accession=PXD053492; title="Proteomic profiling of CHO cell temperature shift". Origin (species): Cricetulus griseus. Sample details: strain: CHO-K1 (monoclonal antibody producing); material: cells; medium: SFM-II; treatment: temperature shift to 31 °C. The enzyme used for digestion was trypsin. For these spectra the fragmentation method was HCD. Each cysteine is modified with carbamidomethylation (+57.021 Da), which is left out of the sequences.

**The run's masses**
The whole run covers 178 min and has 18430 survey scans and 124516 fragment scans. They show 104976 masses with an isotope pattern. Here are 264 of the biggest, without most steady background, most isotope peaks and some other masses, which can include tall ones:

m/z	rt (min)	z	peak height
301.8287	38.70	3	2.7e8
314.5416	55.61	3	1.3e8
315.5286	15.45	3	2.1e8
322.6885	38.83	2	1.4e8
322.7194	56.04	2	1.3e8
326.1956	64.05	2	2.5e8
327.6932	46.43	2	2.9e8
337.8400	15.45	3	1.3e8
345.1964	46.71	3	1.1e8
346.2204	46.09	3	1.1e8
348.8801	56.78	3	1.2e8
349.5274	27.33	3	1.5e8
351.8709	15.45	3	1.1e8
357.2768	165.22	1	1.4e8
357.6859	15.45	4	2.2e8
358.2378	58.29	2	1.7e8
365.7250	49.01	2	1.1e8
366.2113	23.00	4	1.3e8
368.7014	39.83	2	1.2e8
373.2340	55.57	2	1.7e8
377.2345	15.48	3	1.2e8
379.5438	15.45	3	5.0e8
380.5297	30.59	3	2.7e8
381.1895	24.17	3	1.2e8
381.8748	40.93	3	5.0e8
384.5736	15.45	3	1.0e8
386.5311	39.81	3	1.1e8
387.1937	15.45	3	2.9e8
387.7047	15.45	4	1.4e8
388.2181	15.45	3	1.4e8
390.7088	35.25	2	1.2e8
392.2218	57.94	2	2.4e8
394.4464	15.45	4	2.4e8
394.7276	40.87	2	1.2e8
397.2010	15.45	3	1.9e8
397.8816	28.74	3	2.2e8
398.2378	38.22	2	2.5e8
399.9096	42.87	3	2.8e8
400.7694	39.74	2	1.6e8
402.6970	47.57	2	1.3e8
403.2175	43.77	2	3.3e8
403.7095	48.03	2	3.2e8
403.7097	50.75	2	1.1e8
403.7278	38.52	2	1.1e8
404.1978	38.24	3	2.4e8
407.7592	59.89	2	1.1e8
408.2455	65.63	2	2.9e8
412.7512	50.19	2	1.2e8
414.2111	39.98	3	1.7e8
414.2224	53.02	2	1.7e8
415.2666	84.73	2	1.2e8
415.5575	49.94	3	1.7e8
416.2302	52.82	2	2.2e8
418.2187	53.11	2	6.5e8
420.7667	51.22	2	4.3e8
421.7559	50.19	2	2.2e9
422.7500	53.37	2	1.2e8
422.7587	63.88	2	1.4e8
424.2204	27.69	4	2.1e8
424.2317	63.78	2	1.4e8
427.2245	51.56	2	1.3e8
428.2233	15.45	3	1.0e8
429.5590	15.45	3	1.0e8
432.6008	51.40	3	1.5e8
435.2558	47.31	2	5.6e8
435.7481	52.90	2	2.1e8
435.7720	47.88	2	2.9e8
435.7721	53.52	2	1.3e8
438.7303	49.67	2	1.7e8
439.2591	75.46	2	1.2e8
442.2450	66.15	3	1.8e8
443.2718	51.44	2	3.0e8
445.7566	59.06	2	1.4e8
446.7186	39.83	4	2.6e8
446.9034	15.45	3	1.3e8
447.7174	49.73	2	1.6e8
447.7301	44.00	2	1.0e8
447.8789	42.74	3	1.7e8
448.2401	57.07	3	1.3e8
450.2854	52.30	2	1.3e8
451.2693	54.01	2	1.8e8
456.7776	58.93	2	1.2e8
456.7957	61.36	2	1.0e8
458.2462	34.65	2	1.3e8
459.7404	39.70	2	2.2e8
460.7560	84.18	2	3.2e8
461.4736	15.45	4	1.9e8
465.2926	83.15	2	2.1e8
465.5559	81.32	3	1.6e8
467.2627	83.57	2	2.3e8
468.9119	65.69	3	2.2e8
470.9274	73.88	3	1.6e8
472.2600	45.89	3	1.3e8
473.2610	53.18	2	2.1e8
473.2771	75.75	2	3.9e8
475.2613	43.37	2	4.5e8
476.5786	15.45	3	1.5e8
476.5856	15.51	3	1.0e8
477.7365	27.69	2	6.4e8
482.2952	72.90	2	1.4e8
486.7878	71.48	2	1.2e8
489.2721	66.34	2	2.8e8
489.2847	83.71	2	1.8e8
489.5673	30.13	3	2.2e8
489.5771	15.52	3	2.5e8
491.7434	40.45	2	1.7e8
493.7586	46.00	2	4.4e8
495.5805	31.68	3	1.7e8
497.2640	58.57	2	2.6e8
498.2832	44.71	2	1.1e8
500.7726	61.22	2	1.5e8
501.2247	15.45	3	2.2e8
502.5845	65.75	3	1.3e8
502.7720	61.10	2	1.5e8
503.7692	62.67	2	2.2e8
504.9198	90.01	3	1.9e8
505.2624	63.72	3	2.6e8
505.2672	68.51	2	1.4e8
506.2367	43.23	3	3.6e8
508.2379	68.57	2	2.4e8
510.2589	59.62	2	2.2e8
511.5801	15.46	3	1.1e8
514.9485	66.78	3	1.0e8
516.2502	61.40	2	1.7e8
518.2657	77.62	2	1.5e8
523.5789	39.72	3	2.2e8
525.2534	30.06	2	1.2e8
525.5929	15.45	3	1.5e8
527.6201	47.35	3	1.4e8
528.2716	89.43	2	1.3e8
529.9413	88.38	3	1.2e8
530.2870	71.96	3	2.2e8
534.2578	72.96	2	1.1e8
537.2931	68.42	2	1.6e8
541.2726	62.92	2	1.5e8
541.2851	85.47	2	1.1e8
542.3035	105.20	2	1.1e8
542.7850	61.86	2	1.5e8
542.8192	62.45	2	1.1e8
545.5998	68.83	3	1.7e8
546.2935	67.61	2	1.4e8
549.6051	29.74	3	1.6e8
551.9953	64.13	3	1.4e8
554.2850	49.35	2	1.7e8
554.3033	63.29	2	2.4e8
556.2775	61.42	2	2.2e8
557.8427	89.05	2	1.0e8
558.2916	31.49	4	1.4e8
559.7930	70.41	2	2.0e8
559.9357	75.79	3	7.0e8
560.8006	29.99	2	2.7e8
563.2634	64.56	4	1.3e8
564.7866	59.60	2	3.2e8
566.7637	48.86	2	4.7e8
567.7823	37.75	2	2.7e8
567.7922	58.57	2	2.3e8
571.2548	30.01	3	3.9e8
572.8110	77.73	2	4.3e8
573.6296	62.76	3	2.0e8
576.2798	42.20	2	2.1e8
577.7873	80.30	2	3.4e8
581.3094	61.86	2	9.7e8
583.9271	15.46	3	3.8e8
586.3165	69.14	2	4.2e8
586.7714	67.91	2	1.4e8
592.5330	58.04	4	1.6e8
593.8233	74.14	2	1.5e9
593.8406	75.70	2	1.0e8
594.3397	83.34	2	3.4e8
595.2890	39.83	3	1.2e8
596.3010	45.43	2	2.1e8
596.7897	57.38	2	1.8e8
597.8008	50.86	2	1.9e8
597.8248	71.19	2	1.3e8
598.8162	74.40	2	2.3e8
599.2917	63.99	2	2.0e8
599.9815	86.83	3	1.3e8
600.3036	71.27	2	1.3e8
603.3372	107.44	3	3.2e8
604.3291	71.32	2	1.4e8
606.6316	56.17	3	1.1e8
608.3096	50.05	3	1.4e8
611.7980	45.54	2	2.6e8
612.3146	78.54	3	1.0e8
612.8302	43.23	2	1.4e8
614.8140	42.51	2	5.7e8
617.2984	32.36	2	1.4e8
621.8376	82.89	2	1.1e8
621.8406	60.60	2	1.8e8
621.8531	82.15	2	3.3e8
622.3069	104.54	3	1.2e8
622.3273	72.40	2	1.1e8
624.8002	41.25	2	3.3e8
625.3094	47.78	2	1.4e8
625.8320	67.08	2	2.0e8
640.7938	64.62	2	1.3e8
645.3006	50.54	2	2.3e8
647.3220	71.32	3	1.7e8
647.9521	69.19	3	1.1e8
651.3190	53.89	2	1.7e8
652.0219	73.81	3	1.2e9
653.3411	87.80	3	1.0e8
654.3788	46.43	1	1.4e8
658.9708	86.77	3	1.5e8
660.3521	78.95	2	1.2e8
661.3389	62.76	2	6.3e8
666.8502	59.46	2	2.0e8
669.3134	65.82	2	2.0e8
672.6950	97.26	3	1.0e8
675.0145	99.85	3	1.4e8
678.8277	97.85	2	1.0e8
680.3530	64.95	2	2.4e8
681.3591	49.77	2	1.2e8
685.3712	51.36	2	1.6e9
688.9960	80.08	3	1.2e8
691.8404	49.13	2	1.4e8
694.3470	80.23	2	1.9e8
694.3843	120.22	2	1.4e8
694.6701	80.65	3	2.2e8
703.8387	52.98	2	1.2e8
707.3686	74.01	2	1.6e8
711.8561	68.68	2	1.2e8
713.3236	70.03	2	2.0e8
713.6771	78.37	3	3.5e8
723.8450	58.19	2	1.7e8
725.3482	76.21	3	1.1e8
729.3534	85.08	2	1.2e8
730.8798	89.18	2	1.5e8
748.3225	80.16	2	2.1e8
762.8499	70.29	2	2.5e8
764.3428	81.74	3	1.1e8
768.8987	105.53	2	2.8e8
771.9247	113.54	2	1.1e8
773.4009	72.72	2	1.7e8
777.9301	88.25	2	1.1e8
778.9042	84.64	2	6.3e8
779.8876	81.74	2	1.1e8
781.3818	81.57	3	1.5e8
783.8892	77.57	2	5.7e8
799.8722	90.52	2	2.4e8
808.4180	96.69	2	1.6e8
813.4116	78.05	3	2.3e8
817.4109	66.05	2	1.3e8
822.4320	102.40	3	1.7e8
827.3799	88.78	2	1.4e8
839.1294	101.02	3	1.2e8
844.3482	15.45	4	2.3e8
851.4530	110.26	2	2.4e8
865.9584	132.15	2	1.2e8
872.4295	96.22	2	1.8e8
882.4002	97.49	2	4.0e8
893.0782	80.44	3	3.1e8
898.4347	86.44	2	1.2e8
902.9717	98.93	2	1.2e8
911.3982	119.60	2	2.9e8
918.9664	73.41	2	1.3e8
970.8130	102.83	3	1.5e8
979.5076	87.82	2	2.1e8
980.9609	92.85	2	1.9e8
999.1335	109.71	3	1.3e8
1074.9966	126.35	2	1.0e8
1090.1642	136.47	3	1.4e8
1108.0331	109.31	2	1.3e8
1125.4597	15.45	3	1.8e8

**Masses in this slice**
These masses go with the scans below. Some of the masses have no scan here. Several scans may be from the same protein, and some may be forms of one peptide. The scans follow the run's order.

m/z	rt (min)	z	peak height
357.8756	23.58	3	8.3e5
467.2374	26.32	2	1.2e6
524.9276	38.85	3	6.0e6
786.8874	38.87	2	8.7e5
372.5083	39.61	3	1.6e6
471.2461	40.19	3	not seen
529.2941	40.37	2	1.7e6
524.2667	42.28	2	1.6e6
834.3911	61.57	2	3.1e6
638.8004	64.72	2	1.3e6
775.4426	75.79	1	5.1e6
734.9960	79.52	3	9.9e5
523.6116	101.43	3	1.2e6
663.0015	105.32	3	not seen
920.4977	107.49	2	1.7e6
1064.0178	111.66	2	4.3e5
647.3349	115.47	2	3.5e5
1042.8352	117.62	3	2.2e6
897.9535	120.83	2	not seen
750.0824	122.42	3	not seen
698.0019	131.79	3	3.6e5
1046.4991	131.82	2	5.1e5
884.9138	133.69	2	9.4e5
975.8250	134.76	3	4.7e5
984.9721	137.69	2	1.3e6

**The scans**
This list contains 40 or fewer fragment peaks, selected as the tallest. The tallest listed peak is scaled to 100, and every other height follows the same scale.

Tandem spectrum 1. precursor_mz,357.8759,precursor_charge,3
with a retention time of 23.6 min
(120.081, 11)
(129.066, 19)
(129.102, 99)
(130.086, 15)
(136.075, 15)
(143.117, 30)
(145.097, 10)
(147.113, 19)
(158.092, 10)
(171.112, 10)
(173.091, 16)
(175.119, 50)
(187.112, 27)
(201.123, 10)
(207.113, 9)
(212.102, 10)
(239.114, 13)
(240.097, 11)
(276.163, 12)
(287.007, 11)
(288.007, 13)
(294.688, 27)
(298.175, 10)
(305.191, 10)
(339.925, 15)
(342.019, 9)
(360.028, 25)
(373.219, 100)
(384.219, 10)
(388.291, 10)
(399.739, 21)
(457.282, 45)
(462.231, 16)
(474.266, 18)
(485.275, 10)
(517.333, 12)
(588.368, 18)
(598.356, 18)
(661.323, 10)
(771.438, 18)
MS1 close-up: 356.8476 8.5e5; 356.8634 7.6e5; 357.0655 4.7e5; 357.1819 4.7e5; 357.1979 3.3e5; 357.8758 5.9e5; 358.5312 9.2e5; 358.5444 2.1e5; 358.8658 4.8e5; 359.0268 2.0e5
Proposed sequence: ATKPSLTPTR - 99%
Protein: Probable RNA-binding protein 19 (Rbm19, G3GU41)
Fragment ions: 175.119 (y1); 276.163 (y2); 373.219 (y3); 187.112 (y3(2+)); 474.266 (y4); 771.438 (y7); 173.091 (b2); 485.275 (b5); 598.356 (b6); 158.092 (y1-NH3); 145.097 (a2); 298.175 (PSL internal)

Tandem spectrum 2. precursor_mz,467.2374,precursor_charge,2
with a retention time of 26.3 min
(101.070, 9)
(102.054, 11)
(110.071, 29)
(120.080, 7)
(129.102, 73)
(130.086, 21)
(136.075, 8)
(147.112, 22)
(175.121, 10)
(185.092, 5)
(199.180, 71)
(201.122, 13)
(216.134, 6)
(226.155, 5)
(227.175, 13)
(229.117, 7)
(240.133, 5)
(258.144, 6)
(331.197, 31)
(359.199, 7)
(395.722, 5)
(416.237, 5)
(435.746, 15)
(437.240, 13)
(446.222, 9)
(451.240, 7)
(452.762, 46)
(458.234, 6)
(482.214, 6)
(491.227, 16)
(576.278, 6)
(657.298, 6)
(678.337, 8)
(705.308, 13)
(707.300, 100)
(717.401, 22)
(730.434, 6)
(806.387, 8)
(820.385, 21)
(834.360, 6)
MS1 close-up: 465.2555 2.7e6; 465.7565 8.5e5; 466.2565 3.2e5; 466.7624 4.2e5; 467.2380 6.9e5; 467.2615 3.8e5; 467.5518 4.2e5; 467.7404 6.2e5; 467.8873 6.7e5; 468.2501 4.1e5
Proposed sequence: IISECPSK - 99%
Protein: PEST proteolytic signal-containing nuclear protein (I79_013801, G3HSH0)
Fragment ions: 147.112 (y1); 331.197 (y3); 491.227 (y4); 707.300 (y6); 820.385 (y7); 227.175 (b2); 129.102 (y1-H2O); 130.086 (y1-NH3); 216.134 (y2-H2O); 199.180 (a2); 458.234 (precursor-H2O(2+)); 185.092 (PS internal); 201.122 (IS internal); 102.054 (immonium E)

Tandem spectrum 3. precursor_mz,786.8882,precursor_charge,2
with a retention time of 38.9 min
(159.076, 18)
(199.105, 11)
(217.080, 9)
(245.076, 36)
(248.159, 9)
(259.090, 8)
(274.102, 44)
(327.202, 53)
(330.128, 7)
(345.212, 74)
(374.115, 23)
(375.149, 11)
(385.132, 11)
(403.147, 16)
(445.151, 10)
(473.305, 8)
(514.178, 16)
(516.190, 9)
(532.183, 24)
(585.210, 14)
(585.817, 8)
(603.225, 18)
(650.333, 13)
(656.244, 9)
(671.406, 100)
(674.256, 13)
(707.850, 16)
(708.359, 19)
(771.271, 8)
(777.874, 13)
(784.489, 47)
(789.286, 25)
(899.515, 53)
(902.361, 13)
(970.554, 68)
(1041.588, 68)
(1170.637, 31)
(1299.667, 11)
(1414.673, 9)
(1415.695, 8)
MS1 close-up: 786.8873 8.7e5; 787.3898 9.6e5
Proposed sequence: SADEEAADLPTKPTK - 99%
Protein: PEST proteolytic signal-containing nuclear protein (I79_013801, G3HSH0)
Fragment ions: 248.159 (y2); 345.212 (y3); 473.305 (y4); 671.406 (y6); 784.489 (y7); 899.515 (y8); 970.554 (y9); 1041.588 (y10); 1170.637 (y11); 585.817 (y11(2+)); 1299.667 (y12); 650.333 (y12(2+)); 1414.673 (y13); 707.850 (y13(2+)); 159.076 (b2); 274.102 (b3); 403.147 (b4); 532.183 (b5); 603.225 (b6); 674.256 (b7); 789.286 (b8); 902.361 (b9); 327.202 (y3-H2O); 385.132 (b4-H2O); 514.178 (b5-H2O); 585.210 (b6-H2O); 656.244 (b7-H2O); 771.271 (b8-H2O); 375.149 (a4); 777.874 (precursor-H2O(2+)); 199.105 (PT internal); 217.080 (DE-CO internal); 245.076 (DE internal); 259.090 (EE internal); 330.128 (EEA internal); 374.115 (DEE internal); 445.151 (ADEE internal)

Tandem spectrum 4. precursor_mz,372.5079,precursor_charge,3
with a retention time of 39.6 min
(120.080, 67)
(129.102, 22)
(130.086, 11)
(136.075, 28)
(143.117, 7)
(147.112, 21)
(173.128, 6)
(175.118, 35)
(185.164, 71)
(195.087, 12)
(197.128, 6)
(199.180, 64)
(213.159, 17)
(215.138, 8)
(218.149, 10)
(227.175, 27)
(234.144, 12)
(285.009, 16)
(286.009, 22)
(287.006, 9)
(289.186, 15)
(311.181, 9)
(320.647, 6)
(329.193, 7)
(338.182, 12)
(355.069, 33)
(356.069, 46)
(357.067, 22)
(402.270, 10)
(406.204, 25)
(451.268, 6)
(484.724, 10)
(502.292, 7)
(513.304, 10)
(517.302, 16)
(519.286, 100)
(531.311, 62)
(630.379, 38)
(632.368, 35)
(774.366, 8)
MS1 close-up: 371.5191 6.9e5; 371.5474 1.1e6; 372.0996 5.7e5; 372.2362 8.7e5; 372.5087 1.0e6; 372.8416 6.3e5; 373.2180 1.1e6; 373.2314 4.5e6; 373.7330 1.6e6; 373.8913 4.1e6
Proposed sequence: FGHYYDVSK - 99%
Protein: Elongator complex protein 4 (Elp4, G3GZA7)
Fragment ions: 147.112 (y1); 234.144 (y2); 774.366 (y6); 484.724 (y8(2+)); 129.102 (y1-H2O); 130.086 (y1-NH3); 120.080 (immonium F); 136.075 (immonium Y)

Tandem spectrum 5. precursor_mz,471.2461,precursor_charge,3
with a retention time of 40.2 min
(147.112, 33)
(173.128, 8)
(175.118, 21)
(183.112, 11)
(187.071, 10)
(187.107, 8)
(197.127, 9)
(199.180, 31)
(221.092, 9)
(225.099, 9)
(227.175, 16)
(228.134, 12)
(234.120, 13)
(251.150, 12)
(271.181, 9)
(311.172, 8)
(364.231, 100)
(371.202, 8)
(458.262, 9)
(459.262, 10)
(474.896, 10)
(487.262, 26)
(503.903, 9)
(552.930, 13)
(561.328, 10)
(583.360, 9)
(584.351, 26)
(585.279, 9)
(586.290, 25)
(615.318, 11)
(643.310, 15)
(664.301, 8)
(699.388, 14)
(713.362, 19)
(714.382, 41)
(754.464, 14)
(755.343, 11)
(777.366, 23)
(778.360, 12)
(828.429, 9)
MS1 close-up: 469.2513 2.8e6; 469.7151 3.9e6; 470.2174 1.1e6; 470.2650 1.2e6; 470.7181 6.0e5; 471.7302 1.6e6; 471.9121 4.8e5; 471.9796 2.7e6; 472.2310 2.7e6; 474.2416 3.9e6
Proposed sequence: HIGYLEISQHSK - 99%
Protein: PEST proteolytic signal-containing nuclear protein (I79_013801, G3HSH0)
Fragment ions: 147.112 (y1); 371.202 (y3); 586.290 (y5); 699.388 (y6); 828.429 (y7); 251.150 (b2); 713.362 (b6)

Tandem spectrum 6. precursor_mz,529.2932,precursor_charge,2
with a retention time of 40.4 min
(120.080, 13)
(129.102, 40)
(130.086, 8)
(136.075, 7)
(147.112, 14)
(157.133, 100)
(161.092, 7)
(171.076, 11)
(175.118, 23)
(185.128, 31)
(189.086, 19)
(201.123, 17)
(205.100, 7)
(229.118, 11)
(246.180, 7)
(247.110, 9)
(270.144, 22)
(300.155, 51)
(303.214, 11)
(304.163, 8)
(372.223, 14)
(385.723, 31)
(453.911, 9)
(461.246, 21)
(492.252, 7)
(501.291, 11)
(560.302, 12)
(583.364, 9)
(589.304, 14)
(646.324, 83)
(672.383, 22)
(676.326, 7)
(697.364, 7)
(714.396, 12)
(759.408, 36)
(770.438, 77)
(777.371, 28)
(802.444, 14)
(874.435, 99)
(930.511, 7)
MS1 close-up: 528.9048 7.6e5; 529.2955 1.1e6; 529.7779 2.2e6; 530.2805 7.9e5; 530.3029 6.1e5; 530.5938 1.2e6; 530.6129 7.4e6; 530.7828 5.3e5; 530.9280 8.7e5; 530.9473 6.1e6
Proposed sequence: TSVPLTSPQK - 99%
Protein: GM2 ganglioside activator protein (Gm2a, A0A8C2QGW8)
Fragment ions: 147.112 (y1); 372.223 (y3); 560.302 (y5); 770.438 (y7); 385.723 (y7(2+)); 189.086 (b2); 129.102 (y1-H2O); 130.086 (y1-NH3); 171.076 (b2-H2O); 270.144 (b3-H2O); 161.092 (a2)

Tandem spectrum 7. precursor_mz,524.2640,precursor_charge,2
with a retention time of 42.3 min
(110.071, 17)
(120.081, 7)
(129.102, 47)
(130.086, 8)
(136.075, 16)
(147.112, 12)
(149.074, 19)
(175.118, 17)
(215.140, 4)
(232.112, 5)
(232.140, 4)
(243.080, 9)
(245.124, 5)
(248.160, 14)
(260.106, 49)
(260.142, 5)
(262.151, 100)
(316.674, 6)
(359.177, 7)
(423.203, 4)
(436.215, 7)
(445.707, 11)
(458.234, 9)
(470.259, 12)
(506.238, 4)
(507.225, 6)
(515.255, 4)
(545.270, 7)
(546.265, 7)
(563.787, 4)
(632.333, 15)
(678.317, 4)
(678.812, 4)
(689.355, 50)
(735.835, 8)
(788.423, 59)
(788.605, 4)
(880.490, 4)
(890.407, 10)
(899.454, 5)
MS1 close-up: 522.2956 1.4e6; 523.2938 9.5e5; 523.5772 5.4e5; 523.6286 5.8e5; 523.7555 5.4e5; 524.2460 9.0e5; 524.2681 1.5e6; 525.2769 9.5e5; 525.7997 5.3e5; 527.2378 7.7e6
Proposed sequence: MQVGPVSSSR - 99%
Protein: Elongator complex protein 4 (Elp4, G3GZA7)
Fragment ions: 175.118 (y1); 262.151 (y2); 436.215 (y4); 632.333 (y6); 316.674 (y6(2+)); 689.355 (y7); 788.423 (y8); 260.106 (b2); 359.177 (b3); 245.124 (y2-NH3); 899.454 (y9-NH3); 243.080 (b2-NH3); 232.112 (a2); 515.255 (precursor-H2O(2+))

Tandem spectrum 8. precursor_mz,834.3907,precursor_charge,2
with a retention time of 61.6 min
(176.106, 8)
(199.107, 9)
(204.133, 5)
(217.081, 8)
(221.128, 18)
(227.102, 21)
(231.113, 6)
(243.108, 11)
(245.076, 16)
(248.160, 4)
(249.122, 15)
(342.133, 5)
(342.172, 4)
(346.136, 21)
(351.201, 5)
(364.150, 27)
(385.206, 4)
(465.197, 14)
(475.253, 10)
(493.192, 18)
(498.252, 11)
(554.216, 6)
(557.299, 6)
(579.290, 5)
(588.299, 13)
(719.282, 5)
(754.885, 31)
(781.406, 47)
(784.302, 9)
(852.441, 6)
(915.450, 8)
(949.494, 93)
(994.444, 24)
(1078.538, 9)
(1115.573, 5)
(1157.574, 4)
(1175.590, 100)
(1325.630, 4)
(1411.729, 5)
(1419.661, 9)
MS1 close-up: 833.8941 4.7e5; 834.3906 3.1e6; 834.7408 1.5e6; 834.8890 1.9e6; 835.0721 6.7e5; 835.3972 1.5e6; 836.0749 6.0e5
Proposed sequence: FTDEPEPAPSVSYTK - 99%
Protein: Nucleolar protein 56 (Nop56, G3H451)
Fragment ions: 248.160 (y2); 498.252 (y4); 781.406 (y7); 852.441 (y8); 949.494 (y9); 475.253 (y9(2+)); 1078.538 (y10); 1175.590 (y11); 588.299 (y11(2+)); 1419.661 (y13); 249.122 (b2); 364.150 (b3); 493.192 (b4); 719.282 (b6); 1157.574 (y11-H2O); 579.290 (y11-H2O(2+)); 231.113 (b2-H2O); 346.136 (b3-H2O); 221.128 (a2); 465.197 (a4); 199.107 (EP-CO internal); 217.081 (TD internal); 227.102 (EP internal); 245.076 (DE internal)
Apparently also in the isolation window: TEGHEETPLPPAQSLTQEGGPAAGK, charge 3, m/z 834.74; its peaks: 204.133 (y2); 554.216 (b5); 557.299 (y7); 784.302 (b7); 915.450 (y10); 994.444 (b9); 1115.573 (y12)

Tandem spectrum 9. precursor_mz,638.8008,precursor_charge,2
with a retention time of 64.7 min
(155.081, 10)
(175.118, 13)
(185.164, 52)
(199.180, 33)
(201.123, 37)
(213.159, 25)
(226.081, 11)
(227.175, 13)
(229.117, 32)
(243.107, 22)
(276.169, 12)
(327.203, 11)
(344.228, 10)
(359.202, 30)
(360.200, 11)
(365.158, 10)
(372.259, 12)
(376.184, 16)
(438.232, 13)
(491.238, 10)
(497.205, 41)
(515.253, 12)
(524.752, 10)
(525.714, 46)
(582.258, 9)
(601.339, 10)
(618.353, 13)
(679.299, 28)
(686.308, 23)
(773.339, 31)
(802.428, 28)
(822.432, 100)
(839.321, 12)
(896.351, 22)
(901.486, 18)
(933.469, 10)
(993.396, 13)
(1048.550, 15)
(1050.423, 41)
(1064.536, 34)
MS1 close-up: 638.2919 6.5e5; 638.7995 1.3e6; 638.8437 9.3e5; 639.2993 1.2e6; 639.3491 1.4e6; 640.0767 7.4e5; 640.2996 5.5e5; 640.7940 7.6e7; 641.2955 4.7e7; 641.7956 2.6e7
Proposed sequence: LLGPGCGMMAGGR - 99%
Protein: Elongator complex protein 4 (Elp4, G3GZA7)
Fragment ions: 175.118 (y1); 360.200 (y4); 491.238 (y5); 679.299 (y7); 839.321 (y8); 896.351 (y9); 993.396 (y10); 497.205 (y10(2+)); 1050.423 (y11); 525.714 (y11(2+)); 582.258 (y12(2+)); 227.175 (b2); 199.180 (a2)
Apparently also in the isolation window: IVNQPSSLFGSK, charge 2, m/z 638.84; its peaks: 213.159 (b2); 327.203 (b3); 438.232 (y4); 822.432 (y8); 1064.536 (y10)

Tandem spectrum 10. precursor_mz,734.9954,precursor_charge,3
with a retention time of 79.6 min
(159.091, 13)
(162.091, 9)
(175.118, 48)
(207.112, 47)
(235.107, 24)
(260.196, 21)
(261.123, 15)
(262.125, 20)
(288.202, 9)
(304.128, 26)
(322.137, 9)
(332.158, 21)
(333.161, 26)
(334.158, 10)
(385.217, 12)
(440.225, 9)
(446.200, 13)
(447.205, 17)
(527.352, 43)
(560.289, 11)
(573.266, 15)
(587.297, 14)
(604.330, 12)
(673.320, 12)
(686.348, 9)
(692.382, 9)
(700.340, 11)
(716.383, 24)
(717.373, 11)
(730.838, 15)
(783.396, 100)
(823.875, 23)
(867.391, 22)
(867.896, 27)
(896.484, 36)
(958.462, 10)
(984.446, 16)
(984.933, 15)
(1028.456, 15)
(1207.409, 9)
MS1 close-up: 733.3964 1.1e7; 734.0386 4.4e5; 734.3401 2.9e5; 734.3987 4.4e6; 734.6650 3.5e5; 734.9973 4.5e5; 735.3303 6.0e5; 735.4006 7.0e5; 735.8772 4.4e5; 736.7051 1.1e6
Proposed sequence: FSSFSWDNCDEGKDPAVIK at M+1 - 99%
Protein: GM2 ganglioside activator protein (Gm2a, A0A8C2QGW8)
Fragment ions: 260.196 (y2); 527.352 (y5); 673.320 (y12(2+)); 730.838 (y13(2+)); 823.875 (y14(2+)); 867.391 (y15(2+)); 984.446 (y17(2+)); 235.107 (b2); 322.137 (b3); 304.128 (b3-H2O); 207.112 (a2); 159.091 (immonium W); 867.896 (y15(2+) 13C)

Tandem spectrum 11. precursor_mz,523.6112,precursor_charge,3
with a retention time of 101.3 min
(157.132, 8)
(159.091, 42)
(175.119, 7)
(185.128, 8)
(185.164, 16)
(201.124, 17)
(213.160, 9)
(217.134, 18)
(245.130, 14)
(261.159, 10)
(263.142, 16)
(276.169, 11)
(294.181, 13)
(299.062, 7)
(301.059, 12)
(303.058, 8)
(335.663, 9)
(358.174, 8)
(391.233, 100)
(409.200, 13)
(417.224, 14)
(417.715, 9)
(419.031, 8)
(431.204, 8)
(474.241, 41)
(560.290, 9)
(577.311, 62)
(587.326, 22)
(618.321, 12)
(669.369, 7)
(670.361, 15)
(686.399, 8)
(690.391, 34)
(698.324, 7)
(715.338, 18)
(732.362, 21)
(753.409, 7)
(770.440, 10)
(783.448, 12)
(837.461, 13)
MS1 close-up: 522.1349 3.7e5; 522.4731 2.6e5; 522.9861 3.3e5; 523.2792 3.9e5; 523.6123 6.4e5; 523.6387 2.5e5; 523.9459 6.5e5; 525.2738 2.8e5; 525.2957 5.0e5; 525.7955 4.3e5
Proposed sequence: FKEVNNFLWPFK - 99%
Protein: Large ribosomal subunit protein uL30 (Rpl7, A0A8C2QMC9)
Fragment ions: 294.181 (y2); 391.233 (y3); 577.311 (y4); 690.391 (y5); 837.461 (y6); 276.169 (b2); 618.321 (b5); 732.362 (b6); 560.290 (y4-NH3); 715.338 (b6-NH3); 358.174 (b6-NH3(2+)); 217.134 (PF-CO internal); 245.130 (PF internal); 261.159 (FL internal); 431.204 (WPF internal); 159.091 (immonium W)

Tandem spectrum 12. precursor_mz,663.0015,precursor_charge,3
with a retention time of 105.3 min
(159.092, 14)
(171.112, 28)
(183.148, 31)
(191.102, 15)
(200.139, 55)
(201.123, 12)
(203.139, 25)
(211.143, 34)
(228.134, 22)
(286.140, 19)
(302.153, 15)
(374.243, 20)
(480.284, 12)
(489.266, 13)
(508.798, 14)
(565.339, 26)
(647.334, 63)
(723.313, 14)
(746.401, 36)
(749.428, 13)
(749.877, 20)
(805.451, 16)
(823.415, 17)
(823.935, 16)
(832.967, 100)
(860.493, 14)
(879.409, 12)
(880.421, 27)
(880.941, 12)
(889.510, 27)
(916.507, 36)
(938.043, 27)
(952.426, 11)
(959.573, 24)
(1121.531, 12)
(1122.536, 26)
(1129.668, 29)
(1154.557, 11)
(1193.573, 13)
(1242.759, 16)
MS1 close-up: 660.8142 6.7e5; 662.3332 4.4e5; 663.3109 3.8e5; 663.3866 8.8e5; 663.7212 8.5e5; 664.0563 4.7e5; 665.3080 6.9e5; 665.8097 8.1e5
Proposed sequence: NLNFSTTEETLKEVFSK - 90%
Protein: Probable RNA-binding protein 19 (Rbm19, G3GU41)
Fragment ions: 480.284 (y4); 749.877 (y13(2+)); 823.415 (y14(2+)); 228.134 (b2); 647.334 (y11-NH3(2+)); 200.139 (a2)

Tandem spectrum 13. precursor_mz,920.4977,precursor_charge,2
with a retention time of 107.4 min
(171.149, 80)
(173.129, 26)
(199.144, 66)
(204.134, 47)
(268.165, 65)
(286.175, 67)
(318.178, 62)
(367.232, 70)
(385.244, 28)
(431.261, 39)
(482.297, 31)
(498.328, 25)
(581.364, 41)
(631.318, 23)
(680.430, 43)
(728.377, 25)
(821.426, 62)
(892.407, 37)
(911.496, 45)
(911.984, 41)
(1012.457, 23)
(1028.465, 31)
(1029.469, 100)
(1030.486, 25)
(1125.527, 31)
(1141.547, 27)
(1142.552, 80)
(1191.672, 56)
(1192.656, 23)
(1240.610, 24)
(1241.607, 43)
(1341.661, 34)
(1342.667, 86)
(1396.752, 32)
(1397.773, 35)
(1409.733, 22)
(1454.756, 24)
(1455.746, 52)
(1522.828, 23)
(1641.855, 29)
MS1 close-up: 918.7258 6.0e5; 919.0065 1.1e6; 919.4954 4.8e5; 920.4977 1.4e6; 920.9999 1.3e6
Proposed sequence: VVSVLPIKHQDWM[Oxidation]SGK - 45%
Protein: Ig-like domain-containing protein (A0A8C2MFY8), if the peptide is right
Fragment ions: 204.134 (y2); 1342.667 (y11); 1455.746 (y12); 728.377 (y12(2+)); 1641.855 (y14); 821.426 (y14(2+)); 199.144 (b2); 286.175 (b3); 385.244 (b4); 498.328 (b5); 268.165 (b3-H2O); 367.232 (b4-H2O); 171.149 (a2); 911.496 (precursor-H2O(2+)); 911.984 (precursor-NH3(2+))

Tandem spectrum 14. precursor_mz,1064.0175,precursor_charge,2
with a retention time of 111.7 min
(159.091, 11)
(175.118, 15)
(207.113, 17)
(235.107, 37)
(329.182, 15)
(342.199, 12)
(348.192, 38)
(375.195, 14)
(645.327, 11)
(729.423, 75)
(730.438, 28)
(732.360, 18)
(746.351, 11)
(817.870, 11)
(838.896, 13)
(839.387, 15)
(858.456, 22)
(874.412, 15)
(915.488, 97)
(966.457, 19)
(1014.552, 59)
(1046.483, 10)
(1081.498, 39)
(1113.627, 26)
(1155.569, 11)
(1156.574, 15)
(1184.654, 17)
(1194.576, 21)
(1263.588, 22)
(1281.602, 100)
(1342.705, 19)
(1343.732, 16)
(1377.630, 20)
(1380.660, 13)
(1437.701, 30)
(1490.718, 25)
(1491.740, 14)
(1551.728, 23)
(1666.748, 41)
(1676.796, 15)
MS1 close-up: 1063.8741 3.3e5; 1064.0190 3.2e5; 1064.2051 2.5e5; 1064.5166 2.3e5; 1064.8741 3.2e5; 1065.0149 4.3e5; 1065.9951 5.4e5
Proposed sequence: SFLIDNGVSLDSFSQAAAER - 99%
Protein: Probable RNA-binding protein 19 (Rbm19, G3GU41)
Fragment ions: 175.118 (y1); 375.195 (y3); 645.327 (y6); 732.360 (y7); 966.457 (y9); 1081.498 (y10); 1194.576 (y11); 1281.602 (y12); 1380.660 (y13); 1437.701 (y14); 1551.728 (y15); 1666.748 (y16); 235.107 (b2); 348.192 (b3); 1263.588 (y12-H2O); 207.113 (a2); 342.199 (LID internal)

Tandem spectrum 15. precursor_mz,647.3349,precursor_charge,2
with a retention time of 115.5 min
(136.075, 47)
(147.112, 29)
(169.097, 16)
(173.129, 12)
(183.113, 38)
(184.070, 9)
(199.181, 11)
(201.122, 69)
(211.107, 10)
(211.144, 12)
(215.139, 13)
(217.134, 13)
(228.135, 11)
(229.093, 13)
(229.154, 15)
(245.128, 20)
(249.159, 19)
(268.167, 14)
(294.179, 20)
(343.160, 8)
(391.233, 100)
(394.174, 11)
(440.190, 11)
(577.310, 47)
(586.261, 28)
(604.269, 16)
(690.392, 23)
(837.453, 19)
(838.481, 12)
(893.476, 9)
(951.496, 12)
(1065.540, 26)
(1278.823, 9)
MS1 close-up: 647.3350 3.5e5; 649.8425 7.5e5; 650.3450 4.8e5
Relative to scan 11, the neutral mass is about 275.16 Da lighter. The peaks in common include scan 11's y2, y3, y4, y5 and y6. Shifted by that mass: scan 11's b5 to 343.160 (b3 here).
Proposed sequence: EVNNFLWPFK - 99%
Protein: Large ribosomal subunit protein uL30 (Rpl7, A0A8C2QMC9)
Fragment ions: 147.112 (y1); 294.179 (y2); 391.233 (y3); 577.310 (y4); 690.392 (y5); 837.453 (y6); 951.496 (y7); 1065.540 (y8); 343.160 (b3); 604.269 (b5); 211.107 (b2-H2O); 586.261 (b5-H2O); 201.122 (a2); 217.134 (PF-CO internal); 229.093 (NN internal); 245.128 (PF internal)

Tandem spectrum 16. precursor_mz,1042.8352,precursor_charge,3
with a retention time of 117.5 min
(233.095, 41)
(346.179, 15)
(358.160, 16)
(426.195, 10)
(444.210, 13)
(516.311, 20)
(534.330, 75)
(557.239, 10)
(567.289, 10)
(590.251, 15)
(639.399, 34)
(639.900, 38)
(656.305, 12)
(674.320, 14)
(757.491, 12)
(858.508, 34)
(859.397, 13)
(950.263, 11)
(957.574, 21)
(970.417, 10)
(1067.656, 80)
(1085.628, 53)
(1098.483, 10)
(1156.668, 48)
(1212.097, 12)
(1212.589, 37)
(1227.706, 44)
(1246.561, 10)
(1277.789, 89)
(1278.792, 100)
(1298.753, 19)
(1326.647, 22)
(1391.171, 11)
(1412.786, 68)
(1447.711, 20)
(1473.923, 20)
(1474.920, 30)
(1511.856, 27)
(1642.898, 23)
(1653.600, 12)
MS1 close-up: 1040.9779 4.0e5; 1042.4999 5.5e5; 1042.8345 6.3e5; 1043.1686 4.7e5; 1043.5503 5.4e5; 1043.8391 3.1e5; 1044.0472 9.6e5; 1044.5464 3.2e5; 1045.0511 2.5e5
Proposed sequence: no reliable match

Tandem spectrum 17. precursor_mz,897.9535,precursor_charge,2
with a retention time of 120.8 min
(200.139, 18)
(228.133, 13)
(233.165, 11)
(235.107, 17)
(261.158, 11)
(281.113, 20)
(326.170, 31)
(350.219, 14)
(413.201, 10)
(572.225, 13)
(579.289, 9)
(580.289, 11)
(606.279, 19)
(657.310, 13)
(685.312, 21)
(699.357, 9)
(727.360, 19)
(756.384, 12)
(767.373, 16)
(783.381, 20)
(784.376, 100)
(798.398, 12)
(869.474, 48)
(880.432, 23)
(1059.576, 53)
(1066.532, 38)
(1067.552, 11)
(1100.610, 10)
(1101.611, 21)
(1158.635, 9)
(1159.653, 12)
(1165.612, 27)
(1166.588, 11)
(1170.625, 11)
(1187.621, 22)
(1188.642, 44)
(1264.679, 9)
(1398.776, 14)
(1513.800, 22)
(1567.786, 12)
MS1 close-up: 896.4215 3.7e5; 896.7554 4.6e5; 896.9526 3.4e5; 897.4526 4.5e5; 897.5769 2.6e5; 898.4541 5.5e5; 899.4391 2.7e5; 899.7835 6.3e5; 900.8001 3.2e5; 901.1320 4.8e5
Proposed sequence: NLSDTVVGLESFIGSEK - 90%
Protein: Elongator complex protein 4 (Elp4, G3GZA7)
Fragment ions: 1066.532 (y10); 1165.612 (y11); 1264.679 (y12); 1567.786 (y15); 228.133 (b2); 200.139 (a2)

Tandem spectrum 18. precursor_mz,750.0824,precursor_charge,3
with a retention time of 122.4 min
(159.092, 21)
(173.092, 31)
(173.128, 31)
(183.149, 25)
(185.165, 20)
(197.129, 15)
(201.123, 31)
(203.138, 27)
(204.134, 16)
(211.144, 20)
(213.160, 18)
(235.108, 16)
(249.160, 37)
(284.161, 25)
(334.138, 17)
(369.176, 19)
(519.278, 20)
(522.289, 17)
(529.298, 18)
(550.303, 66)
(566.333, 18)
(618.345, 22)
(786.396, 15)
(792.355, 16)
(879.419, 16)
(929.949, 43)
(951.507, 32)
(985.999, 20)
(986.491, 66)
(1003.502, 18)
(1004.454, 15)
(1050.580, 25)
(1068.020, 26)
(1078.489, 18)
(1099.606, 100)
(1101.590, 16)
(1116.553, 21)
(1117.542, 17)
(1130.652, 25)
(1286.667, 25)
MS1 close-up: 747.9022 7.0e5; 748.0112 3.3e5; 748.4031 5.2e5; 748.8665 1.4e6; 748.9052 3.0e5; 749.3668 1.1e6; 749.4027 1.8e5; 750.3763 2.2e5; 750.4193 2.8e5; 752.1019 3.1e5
Proposed sequence: SLSLQPDPIVVPGDVIVSVEGK - 90%
Protein: GM2 ganglioside activator protein (Gm2a, A0A8C2QGW8)
Fragment ions: 204.134 (y2); 519.278 (y5); 618.345 (y6); 1099.606 (y11); 550.303 (y11(2+)); 201.123 (b2); 529.298 (b5); 951.507 (b9); 1050.580 (b10); 173.128 (a2); 369.176 (VPGD internal); 522.289 (PDPIV internal)

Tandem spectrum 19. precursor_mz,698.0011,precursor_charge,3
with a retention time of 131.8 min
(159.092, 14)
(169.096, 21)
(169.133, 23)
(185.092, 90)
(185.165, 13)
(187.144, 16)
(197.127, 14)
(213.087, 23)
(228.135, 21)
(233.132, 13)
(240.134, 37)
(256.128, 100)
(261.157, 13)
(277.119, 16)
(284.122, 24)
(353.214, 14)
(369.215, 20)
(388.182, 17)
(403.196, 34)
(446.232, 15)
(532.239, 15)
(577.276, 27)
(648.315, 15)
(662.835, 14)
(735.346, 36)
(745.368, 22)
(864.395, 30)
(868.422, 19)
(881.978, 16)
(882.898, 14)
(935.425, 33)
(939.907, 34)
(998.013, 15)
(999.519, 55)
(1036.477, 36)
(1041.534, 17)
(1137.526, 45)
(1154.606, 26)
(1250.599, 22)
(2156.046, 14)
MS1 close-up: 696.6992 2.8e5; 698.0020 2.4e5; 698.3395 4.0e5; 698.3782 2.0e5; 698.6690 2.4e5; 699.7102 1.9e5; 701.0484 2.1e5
Proposed sequence: [Acetyl]-AAAFEAPAALTTAESAMAAER - 99%
Protein: Probable ATP-dependent RNA helicase DDX20 (Ddx20, A0A8C2QHV1)
Fragment ions: 446.232 (y4); 577.276 (y5); 648.315 (y6); 735.346 (y7); 864.395 (y8); 935.425 (y9); 1036.477 (y10); 1137.526 (y11); 1250.599 (y12); 745.368 (y15(2+)); 185.092 (b2); 256.128 (b3); 403.196 (b4); 532.239 (b5); 228.135 (a3); 169.096 (AP internal); 240.134 (APA internal); 277.119 (FE internal)

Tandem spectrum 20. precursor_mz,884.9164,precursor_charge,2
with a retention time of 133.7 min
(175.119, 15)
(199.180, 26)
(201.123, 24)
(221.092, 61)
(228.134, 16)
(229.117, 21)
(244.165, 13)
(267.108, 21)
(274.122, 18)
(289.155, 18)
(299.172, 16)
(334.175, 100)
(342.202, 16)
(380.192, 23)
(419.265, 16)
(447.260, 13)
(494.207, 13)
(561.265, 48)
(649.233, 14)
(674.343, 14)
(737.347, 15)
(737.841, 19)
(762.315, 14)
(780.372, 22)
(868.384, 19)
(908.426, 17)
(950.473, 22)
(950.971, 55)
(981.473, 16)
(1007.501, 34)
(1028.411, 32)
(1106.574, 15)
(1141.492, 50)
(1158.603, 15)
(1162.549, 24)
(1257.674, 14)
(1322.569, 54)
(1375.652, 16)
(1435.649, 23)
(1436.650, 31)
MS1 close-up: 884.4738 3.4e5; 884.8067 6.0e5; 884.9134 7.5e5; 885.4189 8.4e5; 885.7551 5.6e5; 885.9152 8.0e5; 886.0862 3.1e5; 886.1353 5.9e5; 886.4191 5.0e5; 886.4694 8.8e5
Proposed sequence: YGIICMEDLIHEIY - 99%
Protein: Large ribosomal subunit protein uL30 (Rpl7, A0A8C2QMC9)
Fragment ions: 561.265 (y4); 674.343 (y5); 1162.549 (y9); 1322.569 (y10); 1435.649 (y11); 221.092 (b2); 334.175 (b3); 447.260 (b4); 737.841 (b12(2+)); 419.265 (a4); 342.202 (DLI internal); 380.192 (IHE internal); 1436.650 (y11 13C)

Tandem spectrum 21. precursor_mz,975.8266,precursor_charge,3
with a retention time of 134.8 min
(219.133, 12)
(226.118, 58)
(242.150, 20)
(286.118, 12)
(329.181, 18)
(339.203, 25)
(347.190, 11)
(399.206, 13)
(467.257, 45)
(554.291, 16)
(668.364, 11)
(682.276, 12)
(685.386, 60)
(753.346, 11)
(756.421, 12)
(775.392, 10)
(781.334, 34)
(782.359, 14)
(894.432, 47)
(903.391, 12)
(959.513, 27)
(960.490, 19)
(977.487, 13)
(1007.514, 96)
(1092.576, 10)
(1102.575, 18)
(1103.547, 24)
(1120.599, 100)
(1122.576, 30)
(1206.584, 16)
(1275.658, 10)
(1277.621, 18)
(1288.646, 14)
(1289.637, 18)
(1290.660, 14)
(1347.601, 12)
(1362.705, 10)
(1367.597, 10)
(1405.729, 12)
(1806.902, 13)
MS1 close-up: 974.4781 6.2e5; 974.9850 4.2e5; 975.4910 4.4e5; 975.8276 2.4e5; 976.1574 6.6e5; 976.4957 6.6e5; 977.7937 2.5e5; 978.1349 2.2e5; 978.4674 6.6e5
Proposed sequence: TGEGEHAVLLLPGMLGSGSTDFAPQLQSL - 90%
Protein: Biphenyl hydrolase like (Bphl, G3IEG5)
Fragment ions: 219.133 (y2); 347.190 (y3); 685.386 (y6); 756.421 (y7); 1206.584 (y11); 682.276 (b7); 781.334 (b8); 894.432 (b9); 1007.514 (b10); 1120.599 (b11); 1405.729 (b14); 1806.902 (b19); 329.181 (y3-H2O); 668.364 (y6-NH3); 1102.575 (b11-H2O); 753.346 (a8); 226.118 (PQ internal); 242.150 (QL internal); 339.203 (PQL internal); 399.206 (LPGM internal); 467.257 (PQLQ internal); 554.291 (PQLQS internal)

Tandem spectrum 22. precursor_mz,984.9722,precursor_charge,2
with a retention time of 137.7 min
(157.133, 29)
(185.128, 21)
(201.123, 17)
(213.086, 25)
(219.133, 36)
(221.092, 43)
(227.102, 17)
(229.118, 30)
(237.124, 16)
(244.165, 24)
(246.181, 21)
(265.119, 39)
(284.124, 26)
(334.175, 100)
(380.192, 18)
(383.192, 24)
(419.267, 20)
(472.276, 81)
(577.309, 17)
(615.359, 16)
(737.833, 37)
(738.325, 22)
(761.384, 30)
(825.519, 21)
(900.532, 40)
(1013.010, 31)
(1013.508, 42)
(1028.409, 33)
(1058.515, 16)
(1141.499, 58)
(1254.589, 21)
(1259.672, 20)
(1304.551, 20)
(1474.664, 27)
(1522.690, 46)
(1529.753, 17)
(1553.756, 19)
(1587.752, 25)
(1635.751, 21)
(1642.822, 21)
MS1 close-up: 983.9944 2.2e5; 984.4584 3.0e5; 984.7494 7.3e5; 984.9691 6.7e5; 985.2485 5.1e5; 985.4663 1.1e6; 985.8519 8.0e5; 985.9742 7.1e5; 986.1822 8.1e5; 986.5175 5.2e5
Against scan 20, this peptide measures about 200.11 Da heavier. Shared peaks include that scan's b2, b3 and b12(2+). Shifted by that mass: that scan's y4 to 761.384 (y6 here), y10 to 1522.690 (y12 here), y11 to 1635.751 (y13 here).
Proposed sequence: YGIICMEDLIHEIYTV - 99%
Protein: Large ribosomal subunit protein uL30 (Rpl7, A0A8C2QMC9)
Fragment ions: 219.133 (y2); 761.384 (y6); 1522.690 (y12); 1635.751 (y13); 221.092 (b2); 334.175 (b3); 738.325 (b6); 1474.664 (b12); 737.833 (b12(2+)); 1587.752 (b13); 201.123 (y2-H2O); 380.192 (IHE internal)

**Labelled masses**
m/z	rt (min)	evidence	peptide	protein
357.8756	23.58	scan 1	ATKPSLTPTR	Rbm19
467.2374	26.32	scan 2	IISECPSK	PEST proteolytic signal-containing nuclear protein (G3HSH0)
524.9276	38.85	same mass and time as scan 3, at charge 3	SADEEAADLPTKPTK	PEST proteolytic signal-containing nuclear protein (G3HSH0)
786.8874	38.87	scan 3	SADEEAADLPTKPTK	PEST proteolytic signal-containing nuclear protein (G3HSH0)
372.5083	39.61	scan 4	FGHYYDVSK	Elp4
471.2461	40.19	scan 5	HIGYLEISQHSK	PEST proteolytic signal-containing nuclear protein (G3HSH0)
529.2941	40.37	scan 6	TSVPLTSPQK	Gm2a
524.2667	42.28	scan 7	MQVGPVSSSR	Elp4
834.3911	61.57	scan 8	FTDEPEPAPSVSYTK	Nop56
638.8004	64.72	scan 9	LLGPGCGMMAGGR	Elp4
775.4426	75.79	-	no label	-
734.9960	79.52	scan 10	FSSFSWDNCDEGKDPAVIK at M+1	Gm2a
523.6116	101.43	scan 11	FKEVNNFLWPFK	Rpl7
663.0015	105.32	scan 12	NLNFSTTEETLKEVFSK	Rbm19
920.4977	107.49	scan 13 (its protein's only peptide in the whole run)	VVSVLPIKHQDWM[Oxidation]SGK (only a guess)	Ig-like domain-containing protein (A0A8C2MFY8), if the peptide is right (rests on one peptide)
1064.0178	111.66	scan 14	SFLIDNGVSLDSFSQAAAER	Rbm19
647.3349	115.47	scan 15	EVNNFLWPFK	Rpl7
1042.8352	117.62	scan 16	no label	-
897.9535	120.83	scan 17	NLSDTVVGLESFIGSEK	Elp4
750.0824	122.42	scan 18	SLSLQPDPIVVPGDVIVSVEGK	Gm2a
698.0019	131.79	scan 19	[Acetyl]-AAAFEAPAALTTAESAMAAER	Ddx20
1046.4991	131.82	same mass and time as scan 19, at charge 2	[Acetyl]-AAAFEAPAALTTAESAMAAER	Ddx20
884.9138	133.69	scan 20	YGIICMEDLIHEIY	Rpl7
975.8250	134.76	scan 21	TGEGEHAVLLLPGMLGSGSTDFAPQLQSL	Bphl
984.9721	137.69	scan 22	YGIICMEDLIHEIYTV	Rpl7

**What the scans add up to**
- Scans 1, 12 and 14: 3 peptides of Probable RNA-binding protein 19 (Rbm19, G3GU41). These scans cover residues 562-581, 729-745 and 805-814 of its 954 residues.
- Scans 2, 3 and 5: 3 peptides of PEST proteolytic signal-containing nuclear protein (I79_013801, G3HSH0). These scans cover residues 124-131, 386-397 and 436-450 of its 525 residues.
- Scans 4, 7, 9 and 17: 4 peptides of Elongator complex protein 4 (Elp4, G3GZA7). These scans cover residues 168-186, 317-333 and 405-417 of its 422 residues.
- Scans 6, 10 and 18: 3 peptides of GM2 ganglioside activator protein (Gm2a, A0A8C2QGW8). These scans cover residues 31-81 of its 193 residues.
- Scans 11, 15, 20 and 22: 4 peptides of Large ribosomal subunit protein uL30 (Rpl7, A0A8C2QMC9). These scans cover residues 182-197 and 201-212 of its 248 residues.